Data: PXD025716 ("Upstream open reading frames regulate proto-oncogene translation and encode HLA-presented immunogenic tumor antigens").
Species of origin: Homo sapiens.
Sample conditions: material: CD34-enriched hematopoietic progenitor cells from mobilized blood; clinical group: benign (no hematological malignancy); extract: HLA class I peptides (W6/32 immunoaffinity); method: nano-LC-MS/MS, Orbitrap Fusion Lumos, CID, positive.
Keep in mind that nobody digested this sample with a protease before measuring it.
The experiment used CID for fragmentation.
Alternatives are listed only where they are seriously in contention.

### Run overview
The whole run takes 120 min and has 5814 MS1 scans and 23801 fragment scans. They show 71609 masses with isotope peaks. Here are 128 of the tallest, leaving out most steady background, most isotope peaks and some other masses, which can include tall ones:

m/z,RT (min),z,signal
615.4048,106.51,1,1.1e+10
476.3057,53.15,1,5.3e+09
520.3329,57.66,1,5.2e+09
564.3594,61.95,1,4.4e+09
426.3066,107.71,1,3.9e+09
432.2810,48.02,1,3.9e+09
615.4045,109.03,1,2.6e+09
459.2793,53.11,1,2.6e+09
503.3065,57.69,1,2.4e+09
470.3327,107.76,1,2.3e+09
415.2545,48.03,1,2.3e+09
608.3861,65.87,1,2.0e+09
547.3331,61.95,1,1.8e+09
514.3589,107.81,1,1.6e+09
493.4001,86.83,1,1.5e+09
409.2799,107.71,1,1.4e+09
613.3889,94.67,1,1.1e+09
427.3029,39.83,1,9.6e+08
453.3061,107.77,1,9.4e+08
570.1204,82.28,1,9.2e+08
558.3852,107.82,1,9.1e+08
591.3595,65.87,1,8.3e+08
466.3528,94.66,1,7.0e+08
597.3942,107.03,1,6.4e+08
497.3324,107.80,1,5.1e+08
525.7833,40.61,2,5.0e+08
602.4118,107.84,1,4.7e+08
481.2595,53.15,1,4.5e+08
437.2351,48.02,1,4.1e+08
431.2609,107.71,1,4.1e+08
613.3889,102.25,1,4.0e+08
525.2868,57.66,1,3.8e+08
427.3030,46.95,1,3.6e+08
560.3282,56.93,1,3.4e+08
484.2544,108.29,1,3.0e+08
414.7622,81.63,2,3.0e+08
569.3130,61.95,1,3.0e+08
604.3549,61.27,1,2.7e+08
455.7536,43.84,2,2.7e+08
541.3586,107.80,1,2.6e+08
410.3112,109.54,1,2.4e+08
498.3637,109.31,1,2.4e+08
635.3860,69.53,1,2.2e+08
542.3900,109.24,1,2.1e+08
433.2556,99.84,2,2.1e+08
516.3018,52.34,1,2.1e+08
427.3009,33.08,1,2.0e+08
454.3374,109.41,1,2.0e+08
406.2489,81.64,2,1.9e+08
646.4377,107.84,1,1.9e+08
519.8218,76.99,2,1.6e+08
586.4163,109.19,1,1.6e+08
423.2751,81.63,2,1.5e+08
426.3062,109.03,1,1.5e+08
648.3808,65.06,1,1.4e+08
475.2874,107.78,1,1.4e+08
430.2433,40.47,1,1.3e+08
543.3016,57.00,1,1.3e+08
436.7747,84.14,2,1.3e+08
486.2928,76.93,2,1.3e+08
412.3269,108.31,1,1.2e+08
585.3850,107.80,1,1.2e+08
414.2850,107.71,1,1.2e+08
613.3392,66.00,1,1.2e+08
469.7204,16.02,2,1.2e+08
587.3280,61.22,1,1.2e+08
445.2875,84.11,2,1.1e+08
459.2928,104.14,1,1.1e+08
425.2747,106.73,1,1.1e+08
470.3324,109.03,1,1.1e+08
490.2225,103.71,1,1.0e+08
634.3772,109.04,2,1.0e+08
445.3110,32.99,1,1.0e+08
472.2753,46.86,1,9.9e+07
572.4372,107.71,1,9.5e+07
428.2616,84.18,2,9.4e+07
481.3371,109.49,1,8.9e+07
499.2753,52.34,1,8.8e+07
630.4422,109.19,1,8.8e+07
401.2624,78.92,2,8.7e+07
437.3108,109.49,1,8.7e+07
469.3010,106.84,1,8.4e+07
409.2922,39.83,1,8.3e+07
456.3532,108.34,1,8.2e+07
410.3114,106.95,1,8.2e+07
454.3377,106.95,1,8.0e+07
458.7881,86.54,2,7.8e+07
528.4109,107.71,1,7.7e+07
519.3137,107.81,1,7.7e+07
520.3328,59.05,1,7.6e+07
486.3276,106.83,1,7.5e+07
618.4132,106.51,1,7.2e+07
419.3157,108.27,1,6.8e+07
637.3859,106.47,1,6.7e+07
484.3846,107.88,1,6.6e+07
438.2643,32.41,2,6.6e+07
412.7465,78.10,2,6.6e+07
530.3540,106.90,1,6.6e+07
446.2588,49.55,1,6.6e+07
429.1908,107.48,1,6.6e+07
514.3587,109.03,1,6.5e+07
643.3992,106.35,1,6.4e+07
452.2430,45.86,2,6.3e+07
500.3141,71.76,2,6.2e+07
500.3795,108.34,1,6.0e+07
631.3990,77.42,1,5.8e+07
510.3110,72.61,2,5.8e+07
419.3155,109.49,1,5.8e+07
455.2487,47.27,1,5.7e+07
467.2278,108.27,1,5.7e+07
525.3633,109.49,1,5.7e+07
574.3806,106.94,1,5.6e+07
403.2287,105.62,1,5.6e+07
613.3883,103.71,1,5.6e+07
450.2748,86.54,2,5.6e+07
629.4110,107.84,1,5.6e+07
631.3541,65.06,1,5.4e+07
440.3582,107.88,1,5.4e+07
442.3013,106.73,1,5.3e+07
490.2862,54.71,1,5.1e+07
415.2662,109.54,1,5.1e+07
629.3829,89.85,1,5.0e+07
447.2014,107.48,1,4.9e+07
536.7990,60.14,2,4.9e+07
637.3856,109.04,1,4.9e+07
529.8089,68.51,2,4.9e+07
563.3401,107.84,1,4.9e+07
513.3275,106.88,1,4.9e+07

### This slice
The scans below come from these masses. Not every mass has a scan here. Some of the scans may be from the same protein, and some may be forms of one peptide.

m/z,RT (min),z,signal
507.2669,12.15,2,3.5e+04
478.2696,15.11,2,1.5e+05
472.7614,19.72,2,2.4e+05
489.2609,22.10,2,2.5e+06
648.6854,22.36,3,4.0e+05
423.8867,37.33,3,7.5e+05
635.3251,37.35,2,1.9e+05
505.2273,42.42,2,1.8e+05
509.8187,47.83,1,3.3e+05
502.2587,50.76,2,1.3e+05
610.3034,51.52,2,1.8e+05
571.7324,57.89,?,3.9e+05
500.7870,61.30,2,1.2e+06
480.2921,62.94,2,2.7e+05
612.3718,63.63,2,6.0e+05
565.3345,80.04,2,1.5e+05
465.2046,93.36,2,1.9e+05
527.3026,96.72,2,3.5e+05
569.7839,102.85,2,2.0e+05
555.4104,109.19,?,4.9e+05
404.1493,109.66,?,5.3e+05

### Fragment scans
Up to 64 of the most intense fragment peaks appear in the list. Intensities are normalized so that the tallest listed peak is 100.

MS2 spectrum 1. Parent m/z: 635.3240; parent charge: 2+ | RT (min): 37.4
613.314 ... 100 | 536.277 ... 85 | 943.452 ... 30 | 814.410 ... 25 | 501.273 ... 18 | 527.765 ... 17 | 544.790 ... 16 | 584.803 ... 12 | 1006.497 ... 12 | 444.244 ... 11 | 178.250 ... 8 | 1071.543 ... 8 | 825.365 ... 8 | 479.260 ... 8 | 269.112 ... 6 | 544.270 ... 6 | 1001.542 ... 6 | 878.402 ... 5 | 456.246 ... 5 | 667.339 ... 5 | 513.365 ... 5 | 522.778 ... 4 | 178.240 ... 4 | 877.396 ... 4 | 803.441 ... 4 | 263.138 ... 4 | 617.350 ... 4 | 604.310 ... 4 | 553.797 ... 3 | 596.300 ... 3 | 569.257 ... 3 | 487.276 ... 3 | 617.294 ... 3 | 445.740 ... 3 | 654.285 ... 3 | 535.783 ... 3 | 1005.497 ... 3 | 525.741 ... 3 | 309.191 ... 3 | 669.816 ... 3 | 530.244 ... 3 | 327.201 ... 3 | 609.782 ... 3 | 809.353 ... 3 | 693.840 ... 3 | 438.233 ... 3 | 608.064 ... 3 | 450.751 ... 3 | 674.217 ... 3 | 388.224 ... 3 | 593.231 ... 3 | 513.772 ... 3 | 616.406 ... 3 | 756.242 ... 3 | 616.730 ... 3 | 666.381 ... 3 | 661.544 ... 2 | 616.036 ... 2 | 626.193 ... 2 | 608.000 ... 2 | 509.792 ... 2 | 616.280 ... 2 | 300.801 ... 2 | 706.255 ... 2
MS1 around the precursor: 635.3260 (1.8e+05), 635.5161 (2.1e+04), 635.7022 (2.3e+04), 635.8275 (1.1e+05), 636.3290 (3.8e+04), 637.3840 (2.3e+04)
Matches:
1. TPKEFREISY	fairly confident
From: Poly [ADP-ribose] polymerase 1 (PARP1, P09874)
Annotated peaks: 269.11 = y2 +SY | 667.34 = y5 +REI | 814.41 = y6 +F | 943.45 = y7 +E | 1071.54 = y8 +K | 536.28 = y8++ | 584.80 = y9++ +P | 327.20 = b3 +TPK | 456.25 = b4 +E | 1001.54 = b8 | 501.27 = b8++ | 544.79 = b9++ +S | 527.77 = y8-NH3++ | 309.19 = b3-H2O | 438.23 = b4-H2O | 535.78 = b9-H2O++

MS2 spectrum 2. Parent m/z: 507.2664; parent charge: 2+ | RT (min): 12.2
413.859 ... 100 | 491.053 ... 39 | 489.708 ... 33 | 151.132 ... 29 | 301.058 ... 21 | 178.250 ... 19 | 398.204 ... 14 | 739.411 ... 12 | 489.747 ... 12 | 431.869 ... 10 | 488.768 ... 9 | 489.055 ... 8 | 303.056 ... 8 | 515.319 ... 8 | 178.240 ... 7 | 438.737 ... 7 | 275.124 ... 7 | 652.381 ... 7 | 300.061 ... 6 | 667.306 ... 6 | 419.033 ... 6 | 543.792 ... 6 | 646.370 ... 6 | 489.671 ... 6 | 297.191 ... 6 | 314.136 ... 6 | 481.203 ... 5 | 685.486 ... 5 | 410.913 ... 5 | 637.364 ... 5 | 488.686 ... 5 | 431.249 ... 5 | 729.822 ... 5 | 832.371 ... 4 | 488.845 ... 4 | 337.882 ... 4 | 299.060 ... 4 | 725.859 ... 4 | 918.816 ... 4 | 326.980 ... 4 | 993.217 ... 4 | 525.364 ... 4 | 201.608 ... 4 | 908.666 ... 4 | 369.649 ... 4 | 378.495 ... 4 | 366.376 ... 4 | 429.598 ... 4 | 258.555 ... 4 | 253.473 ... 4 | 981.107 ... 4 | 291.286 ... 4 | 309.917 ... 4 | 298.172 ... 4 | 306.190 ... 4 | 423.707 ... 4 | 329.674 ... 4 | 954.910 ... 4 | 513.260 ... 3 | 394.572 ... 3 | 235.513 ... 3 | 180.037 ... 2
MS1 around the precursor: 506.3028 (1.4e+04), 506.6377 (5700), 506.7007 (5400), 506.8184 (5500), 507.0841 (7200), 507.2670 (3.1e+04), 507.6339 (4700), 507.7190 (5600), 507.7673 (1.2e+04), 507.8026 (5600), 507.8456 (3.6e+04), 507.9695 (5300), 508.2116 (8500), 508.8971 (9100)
Matches:
1. HHSHPAKSL	fairly confident
From: Bromodomain adjacent to zinc finger domain protein 2B (BAZ2B, Q9UIF8)
Annotated peaks: 515.32 = y5 | 652.38 = y6 +H | 739.41 = y7 +S | 438.74 = y8++ +H | 275.12 = b2 +HH | 667.31 = b6 | 398.20 = b7++ +K | 481.20 = b4-H2O

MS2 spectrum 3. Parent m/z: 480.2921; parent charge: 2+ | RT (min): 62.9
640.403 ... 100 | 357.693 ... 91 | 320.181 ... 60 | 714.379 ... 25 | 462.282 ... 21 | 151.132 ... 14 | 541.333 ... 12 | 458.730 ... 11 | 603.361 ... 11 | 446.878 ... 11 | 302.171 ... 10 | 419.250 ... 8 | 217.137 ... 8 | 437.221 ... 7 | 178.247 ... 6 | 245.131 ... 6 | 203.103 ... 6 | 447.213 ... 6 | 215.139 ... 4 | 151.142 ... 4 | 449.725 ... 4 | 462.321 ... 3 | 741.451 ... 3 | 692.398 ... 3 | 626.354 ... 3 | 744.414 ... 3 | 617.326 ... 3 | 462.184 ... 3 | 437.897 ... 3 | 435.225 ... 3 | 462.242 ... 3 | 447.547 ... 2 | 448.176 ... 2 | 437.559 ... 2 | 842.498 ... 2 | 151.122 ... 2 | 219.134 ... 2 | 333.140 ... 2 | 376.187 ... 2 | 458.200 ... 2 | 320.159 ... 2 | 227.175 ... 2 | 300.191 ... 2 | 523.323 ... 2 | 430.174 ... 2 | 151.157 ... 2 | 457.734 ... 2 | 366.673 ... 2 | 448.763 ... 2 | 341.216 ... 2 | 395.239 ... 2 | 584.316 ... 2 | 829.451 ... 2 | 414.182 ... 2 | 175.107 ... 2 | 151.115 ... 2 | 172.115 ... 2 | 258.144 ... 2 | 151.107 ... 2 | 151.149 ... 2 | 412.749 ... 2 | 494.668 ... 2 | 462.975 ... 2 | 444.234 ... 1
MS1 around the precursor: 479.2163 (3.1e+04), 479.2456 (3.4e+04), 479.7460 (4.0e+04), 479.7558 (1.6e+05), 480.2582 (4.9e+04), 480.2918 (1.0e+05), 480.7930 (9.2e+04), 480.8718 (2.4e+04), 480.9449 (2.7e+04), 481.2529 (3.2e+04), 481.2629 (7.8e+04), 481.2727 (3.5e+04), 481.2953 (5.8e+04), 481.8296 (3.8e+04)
Matches:
1. IINSLVTTV	fairly confident
From: Chemokine-like factor (CKLF, Q9UBR5)
Annotated peaks: 219.13 = y2 +TV | 320.18 = y3 +T | 419.25 = y4 +V | 227.18 = b2 +II | 341.22 = b3 +N | 541.33 = b5 +SL | 640.40 = b6 +V | 741.45 = b7 +T | 842.50 = b8 +T | 302.17 = y3-H2O | 523.32 = b5-H2O | 300.19 = internal SLV

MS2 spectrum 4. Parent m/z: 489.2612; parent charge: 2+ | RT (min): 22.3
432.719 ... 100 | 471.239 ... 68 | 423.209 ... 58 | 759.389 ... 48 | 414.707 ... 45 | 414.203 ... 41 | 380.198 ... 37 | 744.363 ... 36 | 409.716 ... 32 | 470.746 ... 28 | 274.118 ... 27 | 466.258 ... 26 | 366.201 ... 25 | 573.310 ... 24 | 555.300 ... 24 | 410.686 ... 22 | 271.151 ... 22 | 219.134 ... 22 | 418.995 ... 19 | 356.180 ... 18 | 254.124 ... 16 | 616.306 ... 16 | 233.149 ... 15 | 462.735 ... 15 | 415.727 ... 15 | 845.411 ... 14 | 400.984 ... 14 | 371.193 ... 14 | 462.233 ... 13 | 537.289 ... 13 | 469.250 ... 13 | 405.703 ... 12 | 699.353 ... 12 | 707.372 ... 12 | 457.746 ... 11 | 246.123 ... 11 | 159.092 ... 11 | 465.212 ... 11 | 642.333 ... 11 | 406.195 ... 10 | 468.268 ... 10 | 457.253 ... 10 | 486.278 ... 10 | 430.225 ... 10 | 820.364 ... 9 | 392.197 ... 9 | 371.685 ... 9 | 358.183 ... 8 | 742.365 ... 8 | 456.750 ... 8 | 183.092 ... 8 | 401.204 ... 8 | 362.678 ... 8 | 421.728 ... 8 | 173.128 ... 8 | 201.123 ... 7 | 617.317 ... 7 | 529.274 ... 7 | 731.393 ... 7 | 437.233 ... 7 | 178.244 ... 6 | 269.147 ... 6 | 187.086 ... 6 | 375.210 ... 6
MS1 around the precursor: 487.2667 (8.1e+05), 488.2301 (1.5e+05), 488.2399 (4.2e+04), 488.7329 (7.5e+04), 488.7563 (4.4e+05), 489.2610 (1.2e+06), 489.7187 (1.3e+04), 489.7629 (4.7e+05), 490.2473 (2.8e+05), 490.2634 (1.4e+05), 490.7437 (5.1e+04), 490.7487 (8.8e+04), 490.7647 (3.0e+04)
Matches:
1. NRSKSWSL	confident
From: E3 ubiquitin-protein ligase TRIM68 (TRIM68, Q6AZZ1)
Annotated peaks: 219.13 = y2 +SL | 707.37 = y6 | 271.15 = b2 +NR | 358.18 = b3 +S | 486.28 = b4 +K | 573.31 = b5 +S | 759.39 = b6 +W | 380.20 = b6++ | 201.12 = y2-H2O | 254.12 = b2-NH3 | 468.27 = b4-H2O | 469.25 = b4-NH3 | 555.30 = b5-H2O | 742.37 = b6-NH3 | 371.19 = b6-H2O++ | 371.69 = b6-NH3++ | 414.71 = b7-H2O++ | 731.39 = a6 | 159.09 = imm W

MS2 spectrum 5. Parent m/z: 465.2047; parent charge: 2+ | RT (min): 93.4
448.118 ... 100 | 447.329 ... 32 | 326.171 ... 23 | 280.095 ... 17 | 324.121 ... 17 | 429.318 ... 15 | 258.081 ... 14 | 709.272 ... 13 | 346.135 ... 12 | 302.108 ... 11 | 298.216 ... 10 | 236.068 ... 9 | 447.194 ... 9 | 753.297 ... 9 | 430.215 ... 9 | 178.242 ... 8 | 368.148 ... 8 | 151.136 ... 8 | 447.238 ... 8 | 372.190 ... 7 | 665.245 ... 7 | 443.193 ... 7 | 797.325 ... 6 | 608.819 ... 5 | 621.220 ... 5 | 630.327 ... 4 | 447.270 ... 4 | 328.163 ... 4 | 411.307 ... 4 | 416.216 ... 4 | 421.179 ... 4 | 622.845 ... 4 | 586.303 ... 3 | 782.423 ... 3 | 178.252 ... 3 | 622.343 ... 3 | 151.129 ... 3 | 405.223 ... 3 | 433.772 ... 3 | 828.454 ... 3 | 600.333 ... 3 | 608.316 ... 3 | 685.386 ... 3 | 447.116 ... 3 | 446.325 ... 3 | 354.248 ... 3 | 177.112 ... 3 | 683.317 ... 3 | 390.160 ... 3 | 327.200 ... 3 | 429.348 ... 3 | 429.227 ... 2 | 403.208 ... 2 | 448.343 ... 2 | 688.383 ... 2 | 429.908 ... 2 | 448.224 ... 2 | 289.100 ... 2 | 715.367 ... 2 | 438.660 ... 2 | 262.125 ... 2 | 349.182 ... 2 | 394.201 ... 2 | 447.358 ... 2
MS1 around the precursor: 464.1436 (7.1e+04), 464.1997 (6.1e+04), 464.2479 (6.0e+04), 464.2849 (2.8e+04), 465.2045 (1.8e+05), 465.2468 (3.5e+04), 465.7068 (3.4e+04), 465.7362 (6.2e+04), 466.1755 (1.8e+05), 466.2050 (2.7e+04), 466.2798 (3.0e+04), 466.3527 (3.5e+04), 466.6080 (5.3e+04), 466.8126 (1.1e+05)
Matches: unknown

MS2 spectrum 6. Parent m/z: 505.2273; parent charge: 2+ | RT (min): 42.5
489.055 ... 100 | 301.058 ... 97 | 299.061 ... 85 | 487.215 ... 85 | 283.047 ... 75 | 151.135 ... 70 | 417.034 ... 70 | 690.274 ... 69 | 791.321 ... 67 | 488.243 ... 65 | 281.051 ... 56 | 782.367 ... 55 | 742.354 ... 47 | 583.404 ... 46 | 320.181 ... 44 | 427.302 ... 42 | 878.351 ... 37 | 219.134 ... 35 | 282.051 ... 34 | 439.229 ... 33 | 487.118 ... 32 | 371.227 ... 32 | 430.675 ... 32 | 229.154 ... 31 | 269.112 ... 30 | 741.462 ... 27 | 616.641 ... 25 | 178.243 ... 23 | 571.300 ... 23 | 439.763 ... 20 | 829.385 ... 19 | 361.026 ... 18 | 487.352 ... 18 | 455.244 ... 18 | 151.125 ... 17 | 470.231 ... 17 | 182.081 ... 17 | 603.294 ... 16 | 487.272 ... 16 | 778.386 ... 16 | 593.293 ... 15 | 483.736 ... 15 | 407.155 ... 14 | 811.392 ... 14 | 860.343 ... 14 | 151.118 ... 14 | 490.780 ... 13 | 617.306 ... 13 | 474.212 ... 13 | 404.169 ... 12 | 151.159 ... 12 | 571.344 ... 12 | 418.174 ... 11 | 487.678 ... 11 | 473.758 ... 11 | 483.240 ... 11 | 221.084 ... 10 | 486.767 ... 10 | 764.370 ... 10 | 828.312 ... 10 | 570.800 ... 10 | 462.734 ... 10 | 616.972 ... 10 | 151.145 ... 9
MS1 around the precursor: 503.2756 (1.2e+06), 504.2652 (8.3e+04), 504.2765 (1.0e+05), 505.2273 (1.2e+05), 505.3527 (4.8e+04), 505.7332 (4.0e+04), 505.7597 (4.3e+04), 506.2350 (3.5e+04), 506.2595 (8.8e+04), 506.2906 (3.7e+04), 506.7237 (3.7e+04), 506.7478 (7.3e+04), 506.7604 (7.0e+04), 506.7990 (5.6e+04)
Matches:
1. YQDPDATSL	confident
From: Chromodomain-helicase-DNA-binding protein 1-like (CHD1L, Q86WJ1)
Annotated peaks: 219.13 = y2 +SL | 320.18 = y3 +T | 603.29 = y6 +PDA | 407.16 = b3 +YQD | 690.27 = b6 +PDA | 791.32 = b7 +T | 878.35 = b8 +S | 860.34 = b8-H2O

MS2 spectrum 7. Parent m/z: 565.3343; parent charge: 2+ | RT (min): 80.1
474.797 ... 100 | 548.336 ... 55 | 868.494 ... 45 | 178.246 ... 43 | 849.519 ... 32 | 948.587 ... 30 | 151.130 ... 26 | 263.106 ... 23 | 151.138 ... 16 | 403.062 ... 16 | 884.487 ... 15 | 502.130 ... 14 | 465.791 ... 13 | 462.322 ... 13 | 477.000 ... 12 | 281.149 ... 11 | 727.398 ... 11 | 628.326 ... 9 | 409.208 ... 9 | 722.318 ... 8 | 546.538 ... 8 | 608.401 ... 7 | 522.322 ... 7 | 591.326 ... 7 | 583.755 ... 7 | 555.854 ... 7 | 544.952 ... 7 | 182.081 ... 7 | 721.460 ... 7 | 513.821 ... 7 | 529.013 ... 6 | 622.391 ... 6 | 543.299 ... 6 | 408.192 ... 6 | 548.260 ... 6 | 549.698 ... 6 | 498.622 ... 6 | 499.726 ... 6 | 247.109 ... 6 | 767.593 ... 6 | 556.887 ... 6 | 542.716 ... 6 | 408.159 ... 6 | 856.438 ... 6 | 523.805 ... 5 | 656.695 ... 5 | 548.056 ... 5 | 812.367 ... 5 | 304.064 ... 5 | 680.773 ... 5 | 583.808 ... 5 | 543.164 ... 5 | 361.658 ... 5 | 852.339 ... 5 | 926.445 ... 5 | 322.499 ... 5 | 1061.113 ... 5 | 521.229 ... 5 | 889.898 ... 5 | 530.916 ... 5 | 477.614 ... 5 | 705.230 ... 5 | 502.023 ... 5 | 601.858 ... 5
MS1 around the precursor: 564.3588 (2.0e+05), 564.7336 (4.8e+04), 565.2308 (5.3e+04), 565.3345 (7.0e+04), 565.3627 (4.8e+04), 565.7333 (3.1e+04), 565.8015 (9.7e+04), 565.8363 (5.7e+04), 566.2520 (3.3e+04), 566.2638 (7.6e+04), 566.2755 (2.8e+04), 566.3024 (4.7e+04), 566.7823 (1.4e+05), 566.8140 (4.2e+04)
Matches:
1. QPLALVVQVY	fairly confident
2. PQLALVVQVY	doubtful
The order of two neighbouring residues is in doubt.
From: Programmed cell death protein 2-like (PDCD2L, Q9BRP1)
Annotated peaks for the first candidate: 182.08 = y1 +Y | 281.15 = y2 +V | 409.21 = y3 +Q | 622.39 = b6 | 721.46 = b7 +V | 849.52 = b8 +Q | 948.59 = b9 +V

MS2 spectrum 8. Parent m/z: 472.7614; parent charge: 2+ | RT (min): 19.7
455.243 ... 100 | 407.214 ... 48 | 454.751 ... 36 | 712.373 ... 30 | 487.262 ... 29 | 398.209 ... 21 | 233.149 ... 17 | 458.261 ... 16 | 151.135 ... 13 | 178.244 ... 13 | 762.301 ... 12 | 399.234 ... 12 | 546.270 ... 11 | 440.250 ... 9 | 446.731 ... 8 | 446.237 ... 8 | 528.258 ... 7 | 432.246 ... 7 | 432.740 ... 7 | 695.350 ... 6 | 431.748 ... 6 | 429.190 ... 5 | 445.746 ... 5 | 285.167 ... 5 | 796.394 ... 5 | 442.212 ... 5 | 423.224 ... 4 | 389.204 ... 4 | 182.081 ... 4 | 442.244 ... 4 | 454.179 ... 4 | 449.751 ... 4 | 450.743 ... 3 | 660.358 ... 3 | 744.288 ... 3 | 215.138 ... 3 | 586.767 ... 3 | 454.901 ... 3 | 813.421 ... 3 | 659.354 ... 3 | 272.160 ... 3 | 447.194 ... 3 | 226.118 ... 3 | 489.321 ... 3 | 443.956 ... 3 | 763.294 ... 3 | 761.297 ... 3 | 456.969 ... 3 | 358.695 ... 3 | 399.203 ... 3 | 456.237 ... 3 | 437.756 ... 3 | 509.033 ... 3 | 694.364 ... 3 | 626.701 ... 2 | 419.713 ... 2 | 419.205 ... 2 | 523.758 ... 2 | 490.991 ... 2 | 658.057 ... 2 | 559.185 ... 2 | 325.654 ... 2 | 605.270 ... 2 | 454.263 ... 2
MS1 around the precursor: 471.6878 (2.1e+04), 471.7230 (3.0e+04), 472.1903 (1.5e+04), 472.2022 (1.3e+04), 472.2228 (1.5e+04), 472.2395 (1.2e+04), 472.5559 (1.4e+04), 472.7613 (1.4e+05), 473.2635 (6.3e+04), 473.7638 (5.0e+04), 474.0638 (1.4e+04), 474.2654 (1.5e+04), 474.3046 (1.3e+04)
Matches:
1. QRTTPQTL	fairly confident
From: Protein argonaute-2 (AGO2, Q9UKV8)
Annotated peaks: 233.15 = y2 +TL | 458.26 = y4 +PQ | 660.36 = y6 +TT | 285.17 = b2 +QR | 487.26 = b4 +TT | 712.37 = b6 +PQ | 813.42 = b7 +T | 407.21 = b7++ | 215.14 = y2-H2O | 440.25 = y4-H2O | 694.36 = b6-H2O | 695.35 = b6-NH3 | 796.39 = b7-NH3 | 398.21 = b7-H2O++

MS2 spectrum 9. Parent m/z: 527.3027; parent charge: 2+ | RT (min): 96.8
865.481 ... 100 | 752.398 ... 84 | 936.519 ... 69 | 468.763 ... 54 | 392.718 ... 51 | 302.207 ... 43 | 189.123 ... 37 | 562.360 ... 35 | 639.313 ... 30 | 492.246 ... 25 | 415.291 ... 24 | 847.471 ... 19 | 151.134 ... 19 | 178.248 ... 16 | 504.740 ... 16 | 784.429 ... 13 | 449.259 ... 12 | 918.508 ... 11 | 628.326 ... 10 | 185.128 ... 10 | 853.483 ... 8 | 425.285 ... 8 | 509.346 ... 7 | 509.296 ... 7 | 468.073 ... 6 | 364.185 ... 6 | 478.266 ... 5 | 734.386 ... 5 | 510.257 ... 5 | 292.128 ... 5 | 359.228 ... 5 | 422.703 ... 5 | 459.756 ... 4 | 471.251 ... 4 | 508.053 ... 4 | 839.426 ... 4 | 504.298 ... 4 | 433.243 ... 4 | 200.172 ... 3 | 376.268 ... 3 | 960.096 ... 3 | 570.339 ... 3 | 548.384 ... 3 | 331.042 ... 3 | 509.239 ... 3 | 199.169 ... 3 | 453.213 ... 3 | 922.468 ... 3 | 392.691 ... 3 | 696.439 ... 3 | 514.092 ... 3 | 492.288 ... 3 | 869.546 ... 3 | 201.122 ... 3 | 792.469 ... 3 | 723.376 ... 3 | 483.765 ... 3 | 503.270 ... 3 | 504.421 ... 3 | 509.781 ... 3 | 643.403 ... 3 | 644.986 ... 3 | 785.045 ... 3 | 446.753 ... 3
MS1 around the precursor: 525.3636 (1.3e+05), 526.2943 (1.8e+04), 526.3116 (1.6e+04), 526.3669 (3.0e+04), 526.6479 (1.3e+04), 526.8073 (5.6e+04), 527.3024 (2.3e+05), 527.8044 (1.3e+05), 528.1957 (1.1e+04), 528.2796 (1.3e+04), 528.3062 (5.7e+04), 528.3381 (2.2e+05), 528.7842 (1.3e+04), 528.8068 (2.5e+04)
Matches:
1. SIYQFLIAV	confident
From: Flap endonuclease 1 (FEN1, P39748)
Annotated peaks: 189.12 = y2 +AV | 302.21 = y3 +I | 415.29 = y4 +L | 562.36 = y5 +F | 853.48 = y7 +YQ | 201.12 = b2 +SI | 364.19 = b3 +Y | 492.25 = b4 +Q | 639.31 = b5 +F | 752.40 = b6 +L | 865.48 = b7 +I | 936.52 = b8 +A | 734.39 = b6-H2O | 847.47 = b7-H2O | 918.51 = b8-H2O | 185.13 = internal IA | 292.13 = internal YQ

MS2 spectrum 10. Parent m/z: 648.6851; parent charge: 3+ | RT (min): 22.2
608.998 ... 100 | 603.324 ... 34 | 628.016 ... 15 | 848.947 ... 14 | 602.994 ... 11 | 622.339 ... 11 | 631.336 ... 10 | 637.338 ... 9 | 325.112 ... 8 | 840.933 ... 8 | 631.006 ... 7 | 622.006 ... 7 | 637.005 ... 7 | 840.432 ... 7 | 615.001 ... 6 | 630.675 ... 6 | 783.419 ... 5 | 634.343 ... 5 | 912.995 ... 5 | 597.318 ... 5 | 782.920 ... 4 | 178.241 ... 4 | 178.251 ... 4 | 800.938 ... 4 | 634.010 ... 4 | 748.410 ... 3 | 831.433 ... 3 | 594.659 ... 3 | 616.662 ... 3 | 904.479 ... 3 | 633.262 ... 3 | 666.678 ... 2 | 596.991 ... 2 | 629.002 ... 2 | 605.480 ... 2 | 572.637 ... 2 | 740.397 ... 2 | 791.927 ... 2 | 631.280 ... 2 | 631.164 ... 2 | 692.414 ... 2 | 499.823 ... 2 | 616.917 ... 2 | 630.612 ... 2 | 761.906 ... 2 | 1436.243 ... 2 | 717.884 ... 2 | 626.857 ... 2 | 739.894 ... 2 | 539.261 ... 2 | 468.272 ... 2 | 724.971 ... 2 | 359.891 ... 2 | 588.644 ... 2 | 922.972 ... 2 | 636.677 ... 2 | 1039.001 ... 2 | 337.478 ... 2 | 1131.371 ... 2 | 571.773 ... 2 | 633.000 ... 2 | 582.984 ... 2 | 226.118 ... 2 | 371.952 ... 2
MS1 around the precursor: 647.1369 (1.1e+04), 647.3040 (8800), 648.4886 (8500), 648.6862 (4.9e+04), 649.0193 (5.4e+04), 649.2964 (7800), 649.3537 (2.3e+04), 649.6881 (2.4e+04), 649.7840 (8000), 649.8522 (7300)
Matches: none found

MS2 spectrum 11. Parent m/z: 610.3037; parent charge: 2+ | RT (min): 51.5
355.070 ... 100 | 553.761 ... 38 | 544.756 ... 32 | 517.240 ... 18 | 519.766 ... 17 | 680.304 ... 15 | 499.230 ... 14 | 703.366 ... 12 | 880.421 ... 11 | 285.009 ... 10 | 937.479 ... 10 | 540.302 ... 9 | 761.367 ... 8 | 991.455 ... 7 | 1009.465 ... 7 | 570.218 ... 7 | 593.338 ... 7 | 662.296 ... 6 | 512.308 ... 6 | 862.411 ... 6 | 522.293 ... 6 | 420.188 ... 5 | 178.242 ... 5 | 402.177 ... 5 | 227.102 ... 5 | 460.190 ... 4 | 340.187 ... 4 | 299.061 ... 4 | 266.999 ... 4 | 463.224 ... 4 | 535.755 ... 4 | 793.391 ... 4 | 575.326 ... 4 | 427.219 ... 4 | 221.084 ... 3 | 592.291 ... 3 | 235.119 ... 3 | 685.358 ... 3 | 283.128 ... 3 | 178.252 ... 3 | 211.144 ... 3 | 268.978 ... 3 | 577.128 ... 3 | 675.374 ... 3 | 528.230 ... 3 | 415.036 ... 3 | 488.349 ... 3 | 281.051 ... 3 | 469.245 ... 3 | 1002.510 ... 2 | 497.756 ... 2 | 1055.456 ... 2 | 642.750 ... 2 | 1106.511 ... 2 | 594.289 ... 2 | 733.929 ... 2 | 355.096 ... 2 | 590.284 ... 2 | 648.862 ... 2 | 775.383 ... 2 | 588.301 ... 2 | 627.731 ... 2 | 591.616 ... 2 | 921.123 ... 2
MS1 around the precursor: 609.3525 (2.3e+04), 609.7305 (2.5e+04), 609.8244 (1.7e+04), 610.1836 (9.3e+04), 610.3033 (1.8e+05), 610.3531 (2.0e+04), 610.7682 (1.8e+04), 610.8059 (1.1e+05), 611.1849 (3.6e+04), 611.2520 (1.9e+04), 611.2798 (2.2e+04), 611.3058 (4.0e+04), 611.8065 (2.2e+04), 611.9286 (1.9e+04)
Matches:
1. LPESLYPHTY	confident
From: DNA topoisomerase 2-binding protein 1 (TOPBP1, Q92547)
Annotated peaks: 283.13 = y2 +TY | 420.19 = y3 +H | 517.24 = y4 +P | 680.30 = y5 +Y | 793.39 = y6 +L | 880.42 = y7 +S | 1009.47 = y8 +E | 1106.51 = y9 +P | 553.76 = y9++ | 211.14 = b2 +LP | 340.19 = b3 +E | 427.22 = b4 +S | 540.30 = b5 +L | 703.37 = b6 +Y | 937.48 = b8 +PH | 469.25 = b8++ | 519.77 = b9++ +T | 402.18 = y3-H2O | 499.23 = y4-H2O | 662.30 = y5-H2O | 775.38 = y6-H2O | 862.41 = y7-H2O | 991.46 = y8-H2O | 544.76 = y9-H2O++ | 522.29 = b5-H2O | 685.36 = b6-H2O | 512.31 = a5 | 675.37 = a6 | 227.10 = internal PE | 235.12 = internal PH | 590.28 = internal PESLY

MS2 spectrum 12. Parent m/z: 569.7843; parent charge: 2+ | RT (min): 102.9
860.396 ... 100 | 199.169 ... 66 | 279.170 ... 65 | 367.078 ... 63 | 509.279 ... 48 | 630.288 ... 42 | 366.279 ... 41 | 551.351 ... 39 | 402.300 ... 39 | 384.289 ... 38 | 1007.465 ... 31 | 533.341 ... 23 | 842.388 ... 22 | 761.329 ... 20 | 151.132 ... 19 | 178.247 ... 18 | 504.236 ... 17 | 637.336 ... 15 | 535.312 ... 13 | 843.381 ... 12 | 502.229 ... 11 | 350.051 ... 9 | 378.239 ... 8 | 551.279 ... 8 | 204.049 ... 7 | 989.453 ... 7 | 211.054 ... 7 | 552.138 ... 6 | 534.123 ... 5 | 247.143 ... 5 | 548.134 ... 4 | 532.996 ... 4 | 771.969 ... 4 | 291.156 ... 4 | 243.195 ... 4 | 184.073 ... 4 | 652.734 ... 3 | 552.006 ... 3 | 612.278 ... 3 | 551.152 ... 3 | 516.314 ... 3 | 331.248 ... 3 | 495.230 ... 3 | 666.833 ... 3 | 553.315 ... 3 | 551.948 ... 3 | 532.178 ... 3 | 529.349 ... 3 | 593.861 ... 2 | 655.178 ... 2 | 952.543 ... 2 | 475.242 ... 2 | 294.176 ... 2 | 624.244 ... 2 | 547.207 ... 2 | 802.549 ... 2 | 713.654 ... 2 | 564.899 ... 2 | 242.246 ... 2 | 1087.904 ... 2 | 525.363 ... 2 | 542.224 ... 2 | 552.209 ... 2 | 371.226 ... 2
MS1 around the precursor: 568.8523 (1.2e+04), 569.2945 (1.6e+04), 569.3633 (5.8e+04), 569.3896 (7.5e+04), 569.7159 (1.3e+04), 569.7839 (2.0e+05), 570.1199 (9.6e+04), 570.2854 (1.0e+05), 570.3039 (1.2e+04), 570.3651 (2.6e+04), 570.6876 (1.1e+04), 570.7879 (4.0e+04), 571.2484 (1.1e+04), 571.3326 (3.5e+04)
Matches:
1. SLDWQMVFL	confident
From: Beta-adrenergic receptor kinase 1 (GRK2, P25098)
Annotated peaks: 279.17 = y2 +FL | 378.24 = y3 +V | 509.28 = y4 +M | 637.34 = y5 +Q | 502.23 = b4 | 630.29 = b5 +Q | 761.33 = b6 +M | 860.40 = b7 +V | 1007.47 = b8 +F | 612.28 = b5-H2O | 842.39 = b7-H2O | 989.45 = b8-H2O | 247.14 = internal VF

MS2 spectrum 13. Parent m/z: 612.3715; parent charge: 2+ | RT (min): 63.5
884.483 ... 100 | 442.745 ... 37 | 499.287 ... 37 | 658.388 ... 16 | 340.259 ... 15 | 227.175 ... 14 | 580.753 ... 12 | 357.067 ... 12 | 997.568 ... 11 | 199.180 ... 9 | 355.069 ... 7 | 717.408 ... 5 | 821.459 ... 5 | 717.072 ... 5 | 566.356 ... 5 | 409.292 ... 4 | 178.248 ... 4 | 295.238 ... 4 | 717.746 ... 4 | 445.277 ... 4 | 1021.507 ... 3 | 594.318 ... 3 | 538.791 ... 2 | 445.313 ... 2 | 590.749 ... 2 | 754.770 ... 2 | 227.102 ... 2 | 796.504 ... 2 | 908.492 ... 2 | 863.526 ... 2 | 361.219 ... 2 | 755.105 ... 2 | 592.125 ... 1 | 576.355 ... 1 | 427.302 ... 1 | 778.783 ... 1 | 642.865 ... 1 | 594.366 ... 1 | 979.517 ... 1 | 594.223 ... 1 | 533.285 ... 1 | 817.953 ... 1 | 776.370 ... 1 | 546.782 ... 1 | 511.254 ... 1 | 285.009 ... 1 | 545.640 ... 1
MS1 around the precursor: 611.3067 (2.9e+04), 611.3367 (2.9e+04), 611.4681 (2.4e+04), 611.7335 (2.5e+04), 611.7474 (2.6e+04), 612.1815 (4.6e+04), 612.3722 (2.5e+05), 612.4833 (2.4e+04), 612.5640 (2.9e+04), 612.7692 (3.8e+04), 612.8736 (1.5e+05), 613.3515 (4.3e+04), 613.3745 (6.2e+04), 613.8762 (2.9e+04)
Matches:
1. ILLPEPSIRSV	fairly confident
From: Beta-adrenergic receptor kinase 1 (GRK2, P25098)
Annotated peaks: 361.22 = y3 +RSV | 658.39 = y6 +PSI | 884.48 = y8 +PE | 442.75 = y8++ | 997.57 = y9 +L | 499.29 = y9++ | 227.18 = b2 +IL | 340.26 = b3 +L | 566.36 = b5 +PE | 863.53 = b8 +PSI | 199.18 = a2 | 227.10 = internal PE

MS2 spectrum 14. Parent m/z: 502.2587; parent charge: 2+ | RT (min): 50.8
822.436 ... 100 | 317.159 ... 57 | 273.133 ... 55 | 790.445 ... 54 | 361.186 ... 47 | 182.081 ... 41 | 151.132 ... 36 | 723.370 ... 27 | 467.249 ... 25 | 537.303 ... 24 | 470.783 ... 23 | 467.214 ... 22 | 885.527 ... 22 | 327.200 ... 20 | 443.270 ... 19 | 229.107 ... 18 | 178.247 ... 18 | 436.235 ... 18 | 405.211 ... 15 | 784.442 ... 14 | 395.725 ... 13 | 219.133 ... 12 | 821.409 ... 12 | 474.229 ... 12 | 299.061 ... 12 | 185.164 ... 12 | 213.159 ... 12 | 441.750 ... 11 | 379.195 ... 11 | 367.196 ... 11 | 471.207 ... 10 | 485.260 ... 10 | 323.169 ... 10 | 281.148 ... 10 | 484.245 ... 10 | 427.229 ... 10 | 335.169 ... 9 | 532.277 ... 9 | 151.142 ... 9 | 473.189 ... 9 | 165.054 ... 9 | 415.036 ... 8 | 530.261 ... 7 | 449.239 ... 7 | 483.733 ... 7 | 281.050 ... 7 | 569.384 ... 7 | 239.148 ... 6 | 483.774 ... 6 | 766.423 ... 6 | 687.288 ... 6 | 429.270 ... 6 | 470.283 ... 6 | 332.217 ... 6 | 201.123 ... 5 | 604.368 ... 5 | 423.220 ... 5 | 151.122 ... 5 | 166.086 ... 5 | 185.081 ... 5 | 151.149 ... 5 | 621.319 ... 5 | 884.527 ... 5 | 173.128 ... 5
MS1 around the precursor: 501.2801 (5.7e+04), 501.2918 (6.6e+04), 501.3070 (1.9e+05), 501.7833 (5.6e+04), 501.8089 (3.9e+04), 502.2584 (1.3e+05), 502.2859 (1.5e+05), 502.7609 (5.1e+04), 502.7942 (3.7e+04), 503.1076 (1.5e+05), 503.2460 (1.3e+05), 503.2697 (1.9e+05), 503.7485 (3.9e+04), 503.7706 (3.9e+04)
Matches:
1. TPQPIGEVY	fairly confident
From: Calmegin (CLGN, O14967)
Annotated peaks: 182.08 = y1 +Y | 281.15 = y2 +V | 467.21 = y4 +GE | 537.30 = b5 | 723.37 = b7 +GE | 822.44 = b8 +V | 323.17 = internal PQP

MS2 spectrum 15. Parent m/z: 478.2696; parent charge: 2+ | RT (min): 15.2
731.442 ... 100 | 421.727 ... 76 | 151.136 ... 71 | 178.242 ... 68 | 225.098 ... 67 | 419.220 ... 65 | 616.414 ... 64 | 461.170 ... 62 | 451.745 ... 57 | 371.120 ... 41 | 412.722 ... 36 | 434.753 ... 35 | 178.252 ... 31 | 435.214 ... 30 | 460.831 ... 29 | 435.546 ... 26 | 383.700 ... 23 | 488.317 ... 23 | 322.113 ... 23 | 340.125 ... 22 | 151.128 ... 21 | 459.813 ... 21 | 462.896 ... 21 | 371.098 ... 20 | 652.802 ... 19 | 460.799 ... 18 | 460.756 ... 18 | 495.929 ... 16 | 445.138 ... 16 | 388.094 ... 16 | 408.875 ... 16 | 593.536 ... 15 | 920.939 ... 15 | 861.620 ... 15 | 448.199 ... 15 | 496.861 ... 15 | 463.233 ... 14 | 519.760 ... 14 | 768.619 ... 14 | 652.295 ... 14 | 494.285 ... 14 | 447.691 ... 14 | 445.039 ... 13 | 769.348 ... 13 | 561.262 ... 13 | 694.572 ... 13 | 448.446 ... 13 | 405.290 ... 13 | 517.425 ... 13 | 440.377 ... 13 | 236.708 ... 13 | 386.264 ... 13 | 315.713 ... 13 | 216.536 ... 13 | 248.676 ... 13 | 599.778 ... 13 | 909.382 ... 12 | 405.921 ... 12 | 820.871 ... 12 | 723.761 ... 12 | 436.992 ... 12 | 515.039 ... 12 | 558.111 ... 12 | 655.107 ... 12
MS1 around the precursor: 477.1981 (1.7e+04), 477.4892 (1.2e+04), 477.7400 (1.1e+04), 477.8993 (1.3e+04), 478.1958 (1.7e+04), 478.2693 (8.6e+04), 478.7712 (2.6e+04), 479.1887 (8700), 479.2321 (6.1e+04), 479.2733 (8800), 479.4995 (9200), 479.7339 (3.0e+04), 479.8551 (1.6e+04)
Matches:
1. SHDKSLRL	confident
From: WD repeat-containing protein 3 (WDR3, Q9UNX4)
Annotated peaks: 488.32 = y4 | 616.41 = y5 +K | 731.44 = y6 +D | 434.75 = y7++ +H | 225.10 = b2 +SH | 340.13 = b3 +D | 412.72 = b7++ | 322.11 = b3-H2O

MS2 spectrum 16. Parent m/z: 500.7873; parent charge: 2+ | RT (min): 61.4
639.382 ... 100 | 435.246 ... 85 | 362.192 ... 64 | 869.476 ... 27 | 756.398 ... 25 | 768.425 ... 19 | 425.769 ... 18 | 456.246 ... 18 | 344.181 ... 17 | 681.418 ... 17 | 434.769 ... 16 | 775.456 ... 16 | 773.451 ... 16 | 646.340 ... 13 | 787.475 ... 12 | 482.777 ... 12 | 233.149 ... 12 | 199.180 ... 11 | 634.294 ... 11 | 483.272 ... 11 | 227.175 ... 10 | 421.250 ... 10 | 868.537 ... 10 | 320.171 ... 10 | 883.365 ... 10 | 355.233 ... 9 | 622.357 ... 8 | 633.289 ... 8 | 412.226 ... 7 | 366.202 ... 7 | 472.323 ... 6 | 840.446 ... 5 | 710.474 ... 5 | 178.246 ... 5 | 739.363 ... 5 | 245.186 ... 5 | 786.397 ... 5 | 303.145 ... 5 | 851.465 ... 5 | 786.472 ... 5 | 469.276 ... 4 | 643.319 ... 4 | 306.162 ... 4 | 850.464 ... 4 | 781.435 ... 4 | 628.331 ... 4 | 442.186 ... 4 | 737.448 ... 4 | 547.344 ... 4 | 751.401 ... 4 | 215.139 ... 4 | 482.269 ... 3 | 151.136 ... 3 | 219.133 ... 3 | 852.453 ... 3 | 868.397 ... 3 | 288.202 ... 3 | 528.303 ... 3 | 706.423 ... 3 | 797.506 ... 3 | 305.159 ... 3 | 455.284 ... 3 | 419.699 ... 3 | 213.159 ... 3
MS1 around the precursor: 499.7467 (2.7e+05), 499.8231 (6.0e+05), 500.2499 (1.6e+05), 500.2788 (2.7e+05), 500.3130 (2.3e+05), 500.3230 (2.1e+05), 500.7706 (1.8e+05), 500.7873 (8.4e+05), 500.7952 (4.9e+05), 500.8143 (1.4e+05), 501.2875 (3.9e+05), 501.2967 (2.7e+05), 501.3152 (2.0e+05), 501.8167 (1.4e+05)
Matches:
1. ILQNGLETL	confident
From: Kelch-like protein 6 (KLHL6, Q8WZ60)
Annotated peaks: 233.15 = y2 +TL | 362.19 = y3 +E | 646.34 = y6 +NGL | 227.18 = b2 +IL | 355.23 = b3 +Q | 469.28 = b4 +N | 639.38 = b6 +GL | 768.43 = b7 +E | 869.48 = b8 +T | 215.14 = y2-H2O | 344.18 = y3-H2O | 628.33 = y6-H2O | 622.36 = b6-NH3 | 751.40 = b7-NH3 | 851.47 = b8-H2O | 852.45 = b8-NH3 | 199.18 = a2

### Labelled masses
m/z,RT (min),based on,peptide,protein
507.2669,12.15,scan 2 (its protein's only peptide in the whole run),HHSHPAKSL,BAZ2B (rests on one peptide)
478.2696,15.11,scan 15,SHDKSLRL,WDR3
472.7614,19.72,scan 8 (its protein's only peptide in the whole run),QRTTPQTL,AGO2 (rests on one peptide)
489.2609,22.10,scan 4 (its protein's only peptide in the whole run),NRSKSWSL,TRIM68 (rests on one peptide)
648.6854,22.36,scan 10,unlabelled,-
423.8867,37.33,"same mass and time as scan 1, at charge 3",TPKEFREISY,PARP1
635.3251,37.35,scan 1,TPKEFREISY,PARP1
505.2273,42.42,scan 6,YQDPDATSL,CHD1L
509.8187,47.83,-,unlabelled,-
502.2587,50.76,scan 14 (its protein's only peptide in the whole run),TPQPIGEVY,CLGN (rests on one peptide)
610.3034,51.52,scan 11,LPESLYPHTY,TOPBP1
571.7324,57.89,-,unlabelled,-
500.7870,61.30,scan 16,ILQNGLETL,KLHL6
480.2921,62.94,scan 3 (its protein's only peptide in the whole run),IINSLVTTV,CKLF (rests on one peptide)
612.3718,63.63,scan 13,ILLPEPSIRSV,GRK2
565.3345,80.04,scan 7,QPLALVVQVY,PDCD2L
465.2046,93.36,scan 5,unlabelled,-
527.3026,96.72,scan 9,SIYQFLIAV,FEN1
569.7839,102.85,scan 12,SLDWQMVFL,GRK2
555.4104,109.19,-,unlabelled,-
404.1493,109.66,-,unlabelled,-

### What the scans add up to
- Scans 12 and 13: 2 peptides of Beta-adrenergic receptor kinase 1 (GRK2, P25098). These scans cover residues 32-42 and 455-463 of its 689 residues.